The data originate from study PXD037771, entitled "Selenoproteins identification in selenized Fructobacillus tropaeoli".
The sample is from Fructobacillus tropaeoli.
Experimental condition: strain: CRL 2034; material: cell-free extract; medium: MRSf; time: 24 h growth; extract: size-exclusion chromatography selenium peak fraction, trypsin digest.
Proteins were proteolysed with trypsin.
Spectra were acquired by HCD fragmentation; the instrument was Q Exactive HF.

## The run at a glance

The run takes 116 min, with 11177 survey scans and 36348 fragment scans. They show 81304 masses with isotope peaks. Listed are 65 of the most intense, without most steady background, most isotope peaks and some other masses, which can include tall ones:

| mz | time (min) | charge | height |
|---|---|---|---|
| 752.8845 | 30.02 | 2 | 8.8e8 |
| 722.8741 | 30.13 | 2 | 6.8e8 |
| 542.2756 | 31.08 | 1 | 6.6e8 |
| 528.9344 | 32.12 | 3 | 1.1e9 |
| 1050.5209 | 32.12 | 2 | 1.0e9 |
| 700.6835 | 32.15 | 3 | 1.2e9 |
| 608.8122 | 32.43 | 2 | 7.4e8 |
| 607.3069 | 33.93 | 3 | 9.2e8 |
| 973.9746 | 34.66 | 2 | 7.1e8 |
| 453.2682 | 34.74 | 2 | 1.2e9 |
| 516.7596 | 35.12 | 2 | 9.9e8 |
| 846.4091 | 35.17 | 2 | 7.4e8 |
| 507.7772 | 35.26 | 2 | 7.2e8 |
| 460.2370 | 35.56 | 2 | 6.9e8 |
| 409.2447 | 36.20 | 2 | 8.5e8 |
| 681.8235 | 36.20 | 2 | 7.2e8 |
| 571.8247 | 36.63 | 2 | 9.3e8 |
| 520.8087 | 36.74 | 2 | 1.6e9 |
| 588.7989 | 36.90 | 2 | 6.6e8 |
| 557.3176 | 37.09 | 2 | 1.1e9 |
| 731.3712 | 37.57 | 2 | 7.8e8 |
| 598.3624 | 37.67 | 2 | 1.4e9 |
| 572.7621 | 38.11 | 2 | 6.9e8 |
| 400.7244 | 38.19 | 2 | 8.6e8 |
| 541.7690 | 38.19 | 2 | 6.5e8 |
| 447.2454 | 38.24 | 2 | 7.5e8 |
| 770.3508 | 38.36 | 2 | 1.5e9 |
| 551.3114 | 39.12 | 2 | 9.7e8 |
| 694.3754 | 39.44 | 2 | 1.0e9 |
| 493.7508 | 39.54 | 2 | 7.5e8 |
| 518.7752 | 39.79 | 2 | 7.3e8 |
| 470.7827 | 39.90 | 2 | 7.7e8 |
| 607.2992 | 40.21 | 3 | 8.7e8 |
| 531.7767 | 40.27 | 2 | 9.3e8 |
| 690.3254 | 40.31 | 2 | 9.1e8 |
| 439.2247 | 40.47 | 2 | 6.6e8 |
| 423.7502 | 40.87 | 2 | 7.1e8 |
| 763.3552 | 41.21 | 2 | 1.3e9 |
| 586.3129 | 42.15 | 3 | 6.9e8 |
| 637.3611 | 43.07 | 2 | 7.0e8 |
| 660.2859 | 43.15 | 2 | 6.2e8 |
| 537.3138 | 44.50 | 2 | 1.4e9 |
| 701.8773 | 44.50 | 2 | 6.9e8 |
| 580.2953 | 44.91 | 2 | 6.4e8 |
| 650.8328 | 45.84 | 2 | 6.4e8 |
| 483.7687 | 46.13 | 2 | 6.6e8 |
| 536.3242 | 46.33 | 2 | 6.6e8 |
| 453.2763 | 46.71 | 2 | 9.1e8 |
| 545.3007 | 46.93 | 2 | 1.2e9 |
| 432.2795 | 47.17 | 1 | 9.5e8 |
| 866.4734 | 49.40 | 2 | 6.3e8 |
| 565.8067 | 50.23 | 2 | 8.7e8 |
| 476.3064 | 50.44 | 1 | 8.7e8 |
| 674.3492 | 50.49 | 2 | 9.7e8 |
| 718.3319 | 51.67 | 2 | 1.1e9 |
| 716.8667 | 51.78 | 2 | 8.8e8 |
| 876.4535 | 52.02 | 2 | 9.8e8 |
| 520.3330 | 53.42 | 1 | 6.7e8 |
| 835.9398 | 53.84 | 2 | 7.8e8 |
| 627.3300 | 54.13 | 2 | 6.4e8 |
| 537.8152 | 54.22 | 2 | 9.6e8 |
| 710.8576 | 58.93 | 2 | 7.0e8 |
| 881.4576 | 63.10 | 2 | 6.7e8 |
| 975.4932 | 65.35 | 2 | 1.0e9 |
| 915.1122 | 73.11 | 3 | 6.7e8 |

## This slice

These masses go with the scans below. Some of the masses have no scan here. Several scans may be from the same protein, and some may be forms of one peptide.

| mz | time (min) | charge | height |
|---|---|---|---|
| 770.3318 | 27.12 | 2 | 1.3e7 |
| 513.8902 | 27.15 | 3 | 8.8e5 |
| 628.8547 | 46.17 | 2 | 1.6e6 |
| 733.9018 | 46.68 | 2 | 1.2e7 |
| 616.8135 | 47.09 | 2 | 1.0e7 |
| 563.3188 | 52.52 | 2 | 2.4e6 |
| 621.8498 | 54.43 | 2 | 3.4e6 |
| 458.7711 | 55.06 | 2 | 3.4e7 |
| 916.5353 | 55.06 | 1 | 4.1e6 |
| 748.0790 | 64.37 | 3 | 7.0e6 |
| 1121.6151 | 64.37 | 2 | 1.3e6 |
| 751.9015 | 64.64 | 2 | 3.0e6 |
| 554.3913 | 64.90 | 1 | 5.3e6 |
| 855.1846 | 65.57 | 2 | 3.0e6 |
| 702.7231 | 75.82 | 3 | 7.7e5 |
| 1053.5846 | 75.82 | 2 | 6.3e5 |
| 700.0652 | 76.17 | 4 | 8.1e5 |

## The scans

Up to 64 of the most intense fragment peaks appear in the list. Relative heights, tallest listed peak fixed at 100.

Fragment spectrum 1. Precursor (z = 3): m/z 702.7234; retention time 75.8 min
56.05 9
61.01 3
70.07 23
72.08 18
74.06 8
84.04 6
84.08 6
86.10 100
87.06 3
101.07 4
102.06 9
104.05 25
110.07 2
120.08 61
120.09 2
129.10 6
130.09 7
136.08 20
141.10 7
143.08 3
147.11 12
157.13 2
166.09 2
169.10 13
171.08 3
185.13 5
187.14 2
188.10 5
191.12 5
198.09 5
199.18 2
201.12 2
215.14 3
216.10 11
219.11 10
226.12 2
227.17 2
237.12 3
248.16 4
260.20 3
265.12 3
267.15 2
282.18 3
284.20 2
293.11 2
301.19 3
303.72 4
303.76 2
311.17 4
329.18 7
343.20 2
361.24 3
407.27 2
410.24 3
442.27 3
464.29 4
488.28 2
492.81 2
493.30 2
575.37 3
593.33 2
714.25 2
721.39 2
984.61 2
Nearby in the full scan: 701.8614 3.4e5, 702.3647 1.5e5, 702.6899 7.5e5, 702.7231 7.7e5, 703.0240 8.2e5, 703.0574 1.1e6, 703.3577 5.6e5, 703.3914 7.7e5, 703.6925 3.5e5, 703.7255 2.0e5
Peak identities: [(147.11, "y1"), (74.06, "y1++"), (248.16, "y2"), (361.24, "y3"), (575.37, "y5"), (984.61, "y9"), (492.81, "y9++"), (219.11, "b2"), (488.28, "b5"), (129.10, "y1-H2O"), (130.09, "y1-NH3"), (191.12, "a2"), (141.10, "internal PA-CO"), (157.13, "internal AI-CO"), (169.10, "internal PA"), (185.13, "internal AI"), (187.14, "internal TL-CO"), (199.18, "internal LL-CO"), (201.12, "internal IS"), (215.14, "internal TL"), (227.17, "internal LL"), (282.18, "internal LPA"), (343.20, "internal IQT"), (410.24, "internal PAIQ"), (70.07, "P immonium"), (72.08, "V immonium"), (84.04, "Q-NH3 immonium"), (84.08, "K-NH3 immonium"), (86.10, "L/I immonium"), (101.07, "Q immonium"), (104.05, "M immonium"), (120.08, "F immonium")]
Candidate: FAVGISDSTMLPAIQTLLTK
Match confidence: 90%
Other contenders: n/a
Source protein: MFS family (AraJ) (R53137_KAKDMLNK_00146, A0ABN9YJ45)
Probable co-eluting peptide: NTLIAATYEFFNQEGFIK/3 at m/z 702.69, with b2 216.10, y2 260.20, b3 329.18, y3 407.27, b4 442.27, y4 464.29, y5 593.33, y6 721.39

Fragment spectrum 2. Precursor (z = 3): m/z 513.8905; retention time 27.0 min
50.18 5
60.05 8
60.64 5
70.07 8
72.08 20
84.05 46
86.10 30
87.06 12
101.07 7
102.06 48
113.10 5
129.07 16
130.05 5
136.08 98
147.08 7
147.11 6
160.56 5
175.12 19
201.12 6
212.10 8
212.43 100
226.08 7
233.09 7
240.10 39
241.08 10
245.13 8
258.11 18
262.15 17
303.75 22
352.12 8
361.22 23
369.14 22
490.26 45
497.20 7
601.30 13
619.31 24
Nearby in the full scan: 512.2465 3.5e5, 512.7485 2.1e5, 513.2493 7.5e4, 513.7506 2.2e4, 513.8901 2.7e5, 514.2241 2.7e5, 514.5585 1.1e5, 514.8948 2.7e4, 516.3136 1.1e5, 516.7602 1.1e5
Peak identities: [(175.12, "y1"), (262.15, "y2"), (361.22, "y3"), (490.26, "y4"), (619.31, "y5"), (258.11, "b2"), (245.13, "y2-NH3"), (601.30, "y5-H2O"), (240.10, "b2-H2O"), (241.08, "b2-NH3"), (369.14, "b3-H2O"), (497.20, "b4-H2O"), (102.06, "a1"), (60.05, "S immonium"), (72.08, "V immonium"), (84.05, "E-H2O immonium"), (87.06, "N immonium"), (101.07, "Q immonium"), (136.08, "Y immonium")]
Candidate: EQEQENYEEVSR
Match confidence: 99%
Other contenders: n/a
Source protein: DUF3042 family protein (FTRO_0013780, A0A3F3GXB4)

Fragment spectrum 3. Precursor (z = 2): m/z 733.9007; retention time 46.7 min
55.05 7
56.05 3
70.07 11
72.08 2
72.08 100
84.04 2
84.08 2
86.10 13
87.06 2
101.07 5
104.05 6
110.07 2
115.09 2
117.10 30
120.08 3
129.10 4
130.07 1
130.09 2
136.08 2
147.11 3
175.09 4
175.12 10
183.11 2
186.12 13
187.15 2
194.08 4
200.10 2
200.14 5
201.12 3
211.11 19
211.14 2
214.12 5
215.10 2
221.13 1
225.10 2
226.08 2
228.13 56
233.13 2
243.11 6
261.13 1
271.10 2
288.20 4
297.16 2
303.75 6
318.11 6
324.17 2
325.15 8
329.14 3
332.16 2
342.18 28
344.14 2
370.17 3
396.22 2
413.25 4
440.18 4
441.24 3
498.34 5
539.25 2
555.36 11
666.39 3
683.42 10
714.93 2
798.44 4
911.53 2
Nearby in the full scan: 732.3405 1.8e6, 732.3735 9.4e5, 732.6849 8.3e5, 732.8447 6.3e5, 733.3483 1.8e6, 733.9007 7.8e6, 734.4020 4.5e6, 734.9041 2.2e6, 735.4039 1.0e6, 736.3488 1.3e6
Peak identities: [(175.12, "y1"), (288.20, "y2"), (498.34, "y4"), (555.36, "y5"), (683.42, "y6"), (798.44, "y7"), (911.53, "y8"), (228.13, "b2"), (342.18, "b3"), (441.24, "b4"), (666.39, "y6-NH3"), (211.11, "b2-NH3"), (324.17, "b3-H2O"), (325.15, "b3-NH3"), (539.25, "b5-NH3"), (200.14, "a2"), (413.25, "a4"), (186.12, "internal NV-CO"), (211.14, "internal PI"), (214.12, "internal NV"), (215.10, "internal VD"), (243.11, "internal QN"), (329.14, "internal NVD"), (344.14, "internal DLD"), (396.22, "internal QGPI"), (70.07, "P immonium"), (72.08, "V immonium"), (84.04, "Q-NH3 immonium"), (86.10, "L/I immonium"), (87.06, "N immonium"), (101.07, "Q immonium")]
Candidate: VQNVDLDQGPILR
Match confidence: 99%
Other contenders: n/a
Source protein: Contains bPH2 (Bacterial pleckstrin homology) domain (YdbS) (R53137_KAKDMLNK_00071, A0ABM9MLL3)

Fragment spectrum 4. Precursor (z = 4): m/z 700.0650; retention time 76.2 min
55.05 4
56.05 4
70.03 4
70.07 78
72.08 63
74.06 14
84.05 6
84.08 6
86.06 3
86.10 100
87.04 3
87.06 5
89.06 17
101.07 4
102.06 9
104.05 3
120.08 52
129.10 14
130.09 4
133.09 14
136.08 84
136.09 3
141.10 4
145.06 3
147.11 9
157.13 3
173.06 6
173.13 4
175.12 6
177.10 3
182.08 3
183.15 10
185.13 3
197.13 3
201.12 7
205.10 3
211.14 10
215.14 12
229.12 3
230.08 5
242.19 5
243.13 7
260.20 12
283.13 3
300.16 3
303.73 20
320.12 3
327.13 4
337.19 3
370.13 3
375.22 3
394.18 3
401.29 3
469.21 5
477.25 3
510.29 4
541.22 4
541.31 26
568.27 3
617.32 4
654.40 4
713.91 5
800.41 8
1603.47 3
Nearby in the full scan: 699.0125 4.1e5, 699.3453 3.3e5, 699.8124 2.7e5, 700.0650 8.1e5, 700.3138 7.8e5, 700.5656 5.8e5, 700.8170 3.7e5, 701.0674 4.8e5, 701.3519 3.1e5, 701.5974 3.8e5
Peak identities: -
Candidate: unidentified

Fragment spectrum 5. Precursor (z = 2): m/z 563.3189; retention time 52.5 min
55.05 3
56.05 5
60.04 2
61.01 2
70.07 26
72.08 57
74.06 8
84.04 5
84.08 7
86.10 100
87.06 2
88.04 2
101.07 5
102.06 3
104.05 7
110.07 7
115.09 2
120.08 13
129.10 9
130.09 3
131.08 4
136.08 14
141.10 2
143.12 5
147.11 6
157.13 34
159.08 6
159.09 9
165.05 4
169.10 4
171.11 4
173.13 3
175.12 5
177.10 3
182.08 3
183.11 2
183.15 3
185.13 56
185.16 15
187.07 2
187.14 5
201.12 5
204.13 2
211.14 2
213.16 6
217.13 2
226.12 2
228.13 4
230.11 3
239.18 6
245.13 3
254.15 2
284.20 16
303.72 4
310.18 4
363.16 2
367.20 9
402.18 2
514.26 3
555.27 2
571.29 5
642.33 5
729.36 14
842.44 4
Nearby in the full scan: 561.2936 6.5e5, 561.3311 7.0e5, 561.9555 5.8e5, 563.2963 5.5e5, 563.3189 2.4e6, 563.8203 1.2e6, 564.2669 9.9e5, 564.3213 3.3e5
Peak identities: [(147.11, "y1"), (310.18, "y2"), (367.20, "y3"), (514.26, "y4"), (571.29, "y5"), (642.33, "y6"), (729.36, "y7"), (842.44, "y8"), (185.13, "b2"), (284.20, "b3"), (129.10, "y1-H2O"), (130.09, "y1-NH3"), (157.13, "a2"), (131.08, "internal SA-CO"), (143.12, "internal AV-CO"), (159.08, "internal SA"), (171.11, "internal AV"), (173.13, "internal LS-CO"), (183.11, "internal LS-H2O"), (185.16, "internal VL-CO"), (201.12, "internal LS"), (213.16, "internal VL"), (363.16, "internal SAGF"), (60.04, "S immonium"), (72.08, "V immonium"), (84.08, "K-NH3 immonium"), (86.10, "L/I immonium"), (120.08, "F immonium"), (136.08, "Y immonium")]
Candidate: LAVLSAGFGYK
Match confidence: 99%
Other contenders: n/a
Source protein: DUF3042 family protein (FTRO_0013780, A0A3F3GXB4)

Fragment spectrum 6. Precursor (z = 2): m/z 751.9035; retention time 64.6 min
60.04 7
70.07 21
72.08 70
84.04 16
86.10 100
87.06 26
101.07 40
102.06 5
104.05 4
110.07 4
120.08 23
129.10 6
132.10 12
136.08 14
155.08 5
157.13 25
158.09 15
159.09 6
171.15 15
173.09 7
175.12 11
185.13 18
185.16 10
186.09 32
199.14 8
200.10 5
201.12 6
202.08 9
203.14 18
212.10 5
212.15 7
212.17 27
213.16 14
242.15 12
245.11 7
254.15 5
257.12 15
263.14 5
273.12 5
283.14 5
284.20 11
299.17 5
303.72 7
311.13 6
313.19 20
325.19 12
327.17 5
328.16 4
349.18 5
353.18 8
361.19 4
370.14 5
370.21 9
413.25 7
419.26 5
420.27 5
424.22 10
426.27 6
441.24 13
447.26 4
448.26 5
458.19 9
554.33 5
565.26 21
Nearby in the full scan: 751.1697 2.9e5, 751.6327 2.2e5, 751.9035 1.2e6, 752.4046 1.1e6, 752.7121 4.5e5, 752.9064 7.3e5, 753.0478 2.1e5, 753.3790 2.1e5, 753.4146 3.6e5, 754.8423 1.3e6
Peak identities: [(132.10, "y1"), (203.14, "y2"), (185.13, "b2"), (313.19, "b3"), (370.21, "b4"), (441.24, "b5"), (554.33, "b6"), (299.17, "y3-H2O"), (353.18, "b4-NH3"), (424.22, "b5-NH3"), (157.13, "a2"), (413.25, "a5"), (242.15, "internal GAL"), (257.12, "internal QGA"), (273.12, "internal SNA"), (361.19, "internal GGFV"), (60.04, "S immonium"), (72.08, "V immonium"), (84.04, "Q-NH3 immonium"), (86.10, "L/I immonium"), (87.06, "N immonium"), (101.07, "Q immonium"), (120.08, "F immonium")]
Candidate: ALQGALGGFVSNANAL
Match confidence: 80%
Other contenders: n/a
Source protein: MFS family (AraJ) (R53137_KAKDMLNK_00146, A0ABN9YJ45), if the peptide is right

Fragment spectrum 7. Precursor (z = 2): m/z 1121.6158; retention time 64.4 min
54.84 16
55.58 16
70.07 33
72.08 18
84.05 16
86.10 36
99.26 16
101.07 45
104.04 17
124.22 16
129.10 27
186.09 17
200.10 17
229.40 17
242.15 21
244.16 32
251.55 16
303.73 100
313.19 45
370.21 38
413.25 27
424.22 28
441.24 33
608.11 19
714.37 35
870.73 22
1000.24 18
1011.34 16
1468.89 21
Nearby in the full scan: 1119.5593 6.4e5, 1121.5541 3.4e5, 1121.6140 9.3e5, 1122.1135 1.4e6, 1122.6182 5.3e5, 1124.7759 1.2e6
Peak identities: [(244.16, "y2"), (313.19, "b3"), (370.21, "b4"), (441.24, "b5"), (129.10, "y1-H2O"), (424.22, "b5-NH3"), (413.25, "a5"), (242.15, "internal GAL"), (70.07, "P immonium"), (72.08, "V immonium"), (84.05, "Q-NH3 immonium"), (86.10, "L/I immonium"), (101.07, "Q immonium")]
Candidate: ALQGALGGFVSNANALIATQTPK
Match confidence: 60%
Other contenders: n/a
Source protein: MFS family (AraJ) (R53137_KAKDMLNK_00146, A0ABN9YJ45), if the peptide is right

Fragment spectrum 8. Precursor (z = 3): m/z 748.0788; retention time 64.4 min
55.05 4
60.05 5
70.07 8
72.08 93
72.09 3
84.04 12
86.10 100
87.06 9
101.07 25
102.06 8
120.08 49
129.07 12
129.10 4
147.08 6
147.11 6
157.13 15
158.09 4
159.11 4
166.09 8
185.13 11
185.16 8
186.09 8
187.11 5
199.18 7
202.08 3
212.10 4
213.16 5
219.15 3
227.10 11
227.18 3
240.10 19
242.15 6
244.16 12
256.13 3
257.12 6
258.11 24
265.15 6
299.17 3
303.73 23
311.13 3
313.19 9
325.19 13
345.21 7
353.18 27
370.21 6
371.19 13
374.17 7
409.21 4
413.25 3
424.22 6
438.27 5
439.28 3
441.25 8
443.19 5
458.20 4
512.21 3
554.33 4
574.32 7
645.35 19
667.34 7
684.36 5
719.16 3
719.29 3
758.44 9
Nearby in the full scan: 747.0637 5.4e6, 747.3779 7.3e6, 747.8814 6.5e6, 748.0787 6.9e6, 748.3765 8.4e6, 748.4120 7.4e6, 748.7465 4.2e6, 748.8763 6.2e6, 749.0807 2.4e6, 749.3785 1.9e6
Peak identities: [(147.11, "y1"), (244.16, "y2"), (345.21, "y3"), (574.32, "y5"), (645.35, "y6"), (758.44, "y7"), (185.13, "b2"), (313.19, "b3"), (370.21, "b4"), (441.25, "b5"), (554.33, "b6"), (129.10, "y1-H2O"), (353.18, "b4-NH3"), (424.22, "b5-NH3"), (157.13, "a2"), (413.25, "a5"), (129.07, "internal GA"), (158.09, "internal QG-CO"), (159.11, "internal VS-CO"), (186.09, "internal QG"), (187.11, "internal VS"), (199.18, "internal LI-CO"), (202.08, "internal SN"), (227.18, "internal LI"), (242.15, "internal LQ"), (257.12, "internal QGA"), (299.17, "internal LQG"), (60.05, "S immonium"), (70.07, "P immonium"), (72.08, "V immonium"), (84.04, "Q-NH3 immonium"), (86.10, "L/I immonium"), (87.06, "N immonium"), (101.07, "Q immonium"), (120.08, "F immonium")]
Candidate: ALQGALGGFVSNANALIATQTPK
Match confidence: 99%
Other contenders: n/a
Source protein: MFS family (AraJ) (R53137_KAKDMLNK_00146, A0ABN9YJ45)

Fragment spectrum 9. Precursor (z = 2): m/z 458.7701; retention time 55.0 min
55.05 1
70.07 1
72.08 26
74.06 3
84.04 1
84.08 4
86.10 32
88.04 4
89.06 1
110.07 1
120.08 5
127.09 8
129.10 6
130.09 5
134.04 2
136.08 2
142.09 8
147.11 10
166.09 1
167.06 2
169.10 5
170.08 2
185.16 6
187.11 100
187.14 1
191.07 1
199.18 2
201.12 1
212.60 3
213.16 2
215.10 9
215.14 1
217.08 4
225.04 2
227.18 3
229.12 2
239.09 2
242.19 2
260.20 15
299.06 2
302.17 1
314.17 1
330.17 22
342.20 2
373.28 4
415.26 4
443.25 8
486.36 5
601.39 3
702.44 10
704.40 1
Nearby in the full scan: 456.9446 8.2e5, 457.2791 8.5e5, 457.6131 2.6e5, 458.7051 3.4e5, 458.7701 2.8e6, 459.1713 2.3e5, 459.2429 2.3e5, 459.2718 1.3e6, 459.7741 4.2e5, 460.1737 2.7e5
Peak identities: [(147.11, "y1"), (260.20, "y2"), (373.28, "y3"), (486.36, "y4"), (601.39, "y5"), (702.44, "y6"), (215.10, "b2"), (129.10, "y1-H2O"), (130.09, "y1-NH3"), (242.19, "y2-H2O"), (88.04, "a1"), (187.11, "a2"), (199.18, "internal LI-CO"), (201.12, "internal VT"), (217.08, "internal TD"), (227.18, "internal LI"), (229.12, "internal DL"), (330.17, "internal TDL"), (342.20, "internal DLI"), (443.25, "internal TDLI"), (72.08, "V immonium"), (74.06, "T immonium"), (84.08, "K-NH3 immonium"), (86.10, "L/I immonium")]
Candidate: DVTDLILK
Match confidence: 99%
Other contenders: n/a
Source protein: Ribosome-binding factor A (rbfA, A0ABN9YM89)

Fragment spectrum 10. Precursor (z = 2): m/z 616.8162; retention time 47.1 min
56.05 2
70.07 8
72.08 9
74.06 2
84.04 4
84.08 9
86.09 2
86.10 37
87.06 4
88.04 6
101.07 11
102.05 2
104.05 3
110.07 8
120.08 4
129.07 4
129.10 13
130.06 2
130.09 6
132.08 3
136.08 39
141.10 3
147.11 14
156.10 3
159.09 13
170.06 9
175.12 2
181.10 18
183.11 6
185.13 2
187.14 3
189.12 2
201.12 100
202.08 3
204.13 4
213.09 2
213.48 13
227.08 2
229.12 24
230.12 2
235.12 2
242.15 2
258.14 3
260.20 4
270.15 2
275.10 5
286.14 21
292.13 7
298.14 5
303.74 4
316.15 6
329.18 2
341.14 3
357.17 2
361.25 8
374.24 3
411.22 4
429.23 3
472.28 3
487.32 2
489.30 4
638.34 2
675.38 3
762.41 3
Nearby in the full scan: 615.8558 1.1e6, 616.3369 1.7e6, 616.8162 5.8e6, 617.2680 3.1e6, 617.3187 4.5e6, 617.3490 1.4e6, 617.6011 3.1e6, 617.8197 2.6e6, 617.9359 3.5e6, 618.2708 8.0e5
Peak identities: [(147.11, "y1"), (260.20, "y2"), (361.25, "y3"), (489.30, "y4"), (675.38, "y5"), (762.41, "y6"), (229.12, "b2"), (286.14, "b3"), (357.17, "b4"), (129.10, "y1-H2O"), (130.09, "y1-NH3"), (472.28, "y4-NH3"), (88.04, "a1"), (201.12, "a2"), (258.14, "a3"), (329.18, "a4"), (129.07, "internal GA"), (202.08, "internal NS"), (242.15, "internal LGA"), (74.06, "T immonium"), (84.04, "Q-NH3 immonium"), (84.08, "K-NH3 immonium"), (86.10, "L/I immonium"), (87.06, "N immonium"), (101.07, "Q immonium"), (159.09, "W immonium")]
Candidate: DLGANSWQTLK
Match confidence: 99%
Other contenders: n/a
Source protein: Permease component I (PotB) (R53137_KAKDMLNK_01217, A0ABN9YZD8)

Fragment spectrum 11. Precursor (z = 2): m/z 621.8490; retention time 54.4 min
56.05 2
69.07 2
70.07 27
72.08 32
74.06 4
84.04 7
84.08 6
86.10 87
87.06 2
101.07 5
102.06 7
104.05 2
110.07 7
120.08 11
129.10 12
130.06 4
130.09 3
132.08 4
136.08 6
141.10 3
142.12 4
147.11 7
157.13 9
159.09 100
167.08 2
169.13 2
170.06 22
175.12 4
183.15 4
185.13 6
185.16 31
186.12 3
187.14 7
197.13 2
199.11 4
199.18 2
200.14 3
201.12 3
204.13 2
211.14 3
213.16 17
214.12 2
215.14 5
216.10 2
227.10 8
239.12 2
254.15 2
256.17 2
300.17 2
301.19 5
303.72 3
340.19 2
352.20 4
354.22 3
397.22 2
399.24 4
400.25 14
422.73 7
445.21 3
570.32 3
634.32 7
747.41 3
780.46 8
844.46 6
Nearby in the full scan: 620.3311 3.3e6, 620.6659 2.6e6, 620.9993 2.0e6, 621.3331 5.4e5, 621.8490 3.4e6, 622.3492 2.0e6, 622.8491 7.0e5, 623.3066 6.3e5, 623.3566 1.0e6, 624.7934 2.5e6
Peak identities: [(147.11, "y1"), (400.25, "y4"), (634.32, "y6"), (747.41, "y7"), (844.46, "y8"), (422.73, "y8++"), (213.16, "b2"), (399.24, "b3"), (129.10, "y1-H2O"), (130.09, "y1-NH3"), (570.32, "y6-CH4SO"), (780.46, "y8-CH4SO"), (185.16, "a2"), (183.15, "internal PL-CO"), (201.12, "internal LS"), (211.14, "internal PL"), (254.15, "internal PGV"), (300.17, "internal IW"), (397.22, "internal IWP"), (445.21, "internal PLSM(ox)"), (70.07, "P immonium"), (72.08, "V immonium"), (84.08, "K-NH3 immonium"), (86.10, "L/I immonium"), (104.05, "M immonium"), (159.09, "W immonium")]
Candidate: VIWPLSM(ox)PGVK
Match confidence: 98%
Other contenders: n/a
Source protein: Permease component I (PotB) (R53137_KAKDMLNK_01217, A0ABN9YZD8)

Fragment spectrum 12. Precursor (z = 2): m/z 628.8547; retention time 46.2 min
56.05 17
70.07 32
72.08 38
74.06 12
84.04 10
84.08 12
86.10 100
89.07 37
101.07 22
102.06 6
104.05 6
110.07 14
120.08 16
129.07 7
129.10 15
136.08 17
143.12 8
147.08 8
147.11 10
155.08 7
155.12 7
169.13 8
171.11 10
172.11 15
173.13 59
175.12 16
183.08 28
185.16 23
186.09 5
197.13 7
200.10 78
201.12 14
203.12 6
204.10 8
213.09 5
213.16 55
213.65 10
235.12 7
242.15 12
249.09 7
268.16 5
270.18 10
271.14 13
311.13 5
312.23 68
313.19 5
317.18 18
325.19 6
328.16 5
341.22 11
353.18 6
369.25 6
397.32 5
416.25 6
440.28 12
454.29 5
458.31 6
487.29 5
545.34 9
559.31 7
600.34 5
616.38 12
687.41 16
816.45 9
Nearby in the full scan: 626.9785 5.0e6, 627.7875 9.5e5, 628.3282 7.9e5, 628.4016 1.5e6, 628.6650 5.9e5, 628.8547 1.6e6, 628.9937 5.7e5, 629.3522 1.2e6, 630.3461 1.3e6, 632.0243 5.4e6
Peak identities: [(175.12, "y1"), (458.31, "y4"), (545.34, "y5"), (616.38, "y6"), (687.41, "y7"), (816.45, "y8"), (200.10, "b2"), (271.14, "b3"), (328.16, "b4"), (183.08, "b2-NH3"), (311.13, "b4-NH3"), (172.11, "a2"), (242.15, "internal AGL"), (84.04, "E-H2O immonium"), (86.10, "L/I immonium"), (101.07, "Q immonium"), (102.06, "E immonium")]
Candidate: AQAGLEAASGLIR
Match confidence: 99%
Other contenders: n/a
Source protein: Ribosome-binding factor A (rbfA, A0ABN9YM89)

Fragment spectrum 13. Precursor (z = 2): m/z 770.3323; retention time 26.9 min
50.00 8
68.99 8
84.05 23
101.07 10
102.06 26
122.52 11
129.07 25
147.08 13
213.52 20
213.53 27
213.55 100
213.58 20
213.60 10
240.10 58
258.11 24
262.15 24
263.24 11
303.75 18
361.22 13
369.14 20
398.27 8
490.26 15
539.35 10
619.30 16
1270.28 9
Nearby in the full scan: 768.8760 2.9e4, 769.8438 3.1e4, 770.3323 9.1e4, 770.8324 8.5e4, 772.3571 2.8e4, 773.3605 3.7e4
The same neutral mass as scan 2, at another charge and at about the same time. Recurring here: that scan's b2, y2, y3 and y4.
Peak identities: [(262.15, "y2"), (361.22, "y3"), (490.26, "y4"), (258.11, "b2"), (240.10, "b2-H2O"), (369.14, "b3-H2O"), (102.06, "a1"), (84.05, "E-H2O immonium"), (101.07, "Q immonium")]
Candidate: EQEQENYEEVSR
Match confidence: 90%
Other contenders: n/a
Source protein: DUF3042 family protein (FTRO_0013780, A0A3F3GXB4)

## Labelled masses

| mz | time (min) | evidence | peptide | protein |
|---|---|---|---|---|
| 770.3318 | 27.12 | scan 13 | EQEQENYEEVSR | DUF3042 family protein (A0A3F3GXB4) |
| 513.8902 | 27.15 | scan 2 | EQEQENYEEVSR | DUF3042 family protein (A0A3F3GXB4) |
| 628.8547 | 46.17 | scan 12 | AQAGLEAASGLIR | rbfA |
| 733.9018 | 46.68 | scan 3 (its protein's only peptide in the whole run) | VQNVDLDQGPILR | Contains bPH2 (Bacterial pleckstrin homology) domain (YdbS) (A0ABM9MLL3) (rests on one peptide) |
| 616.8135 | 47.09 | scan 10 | DLGANSWQTLK | Permease component I (PotB) (A0ABN9YZD8) |
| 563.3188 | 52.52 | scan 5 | LAVLSAGFGYK | DUF3042 family protein (A0A3F3GXB4) |
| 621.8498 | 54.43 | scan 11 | VIWPLSM(ox)PGVK | Permease component I (PotB) (A0ABN9YZD8) |
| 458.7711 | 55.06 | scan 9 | DVTDLILK | rbfA |
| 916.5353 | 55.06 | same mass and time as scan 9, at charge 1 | DVTDLILK | rbfA |
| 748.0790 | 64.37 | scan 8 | ALQGALGGFVSNANALIATQTPK | MFS family (AraJ) (A0ABN9YJ45) |
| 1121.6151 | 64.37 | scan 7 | ALQGALGGFVSNANALIATQTPK (uncertain) | MFS family (AraJ) (A0ABN9YJ45), if the peptide is right |
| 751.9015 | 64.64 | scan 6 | ALQGALGGFVSNANAL (uncertain) | MFS family (AraJ) (A0ABN9YJ45), if the peptide is right |
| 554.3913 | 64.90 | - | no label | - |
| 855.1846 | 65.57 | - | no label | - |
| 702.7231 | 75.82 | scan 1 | FAVGISDSTMLPAIQTLLTK | MFS family (AraJ) (A0ABN9YJ45) |
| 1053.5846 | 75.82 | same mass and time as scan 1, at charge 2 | FAVGISDSTMLPAIQTLLTK | MFS family (AraJ) (A0ABN9YJ45) |
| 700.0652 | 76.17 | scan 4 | no label | - |

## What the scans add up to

- Scans 1 and 8: 2 peptides of MFS family (AraJ) (R53137_KAKDMLNK_00146, A0ABN9YJ45). These scans cover residues 118-140 and 322-341 of its 408 residues. Scans 6 and 7 may belong here too.
- Scans 2, 5 and 13: 2 peptides of DUF3042 family protein (FTRO_0013780, A0A3F3GXB4). These scans cover residues 18-28 and 36-47 of its 61 residues.
- Scans 9 and 12: 2 peptides of Ribosome-binding factor A (rbfA, A0ABN9YM89). These scans cover residues 17-24 and 65-77 of its 117 residues.
- Scans 10 and 11: 2 peptides of Permease component I (PotB) (R53137_KAKDMLNK_01217, A0ABN9YZD8). These scans cover residues 182-192 and 194-204 of its 276 residues.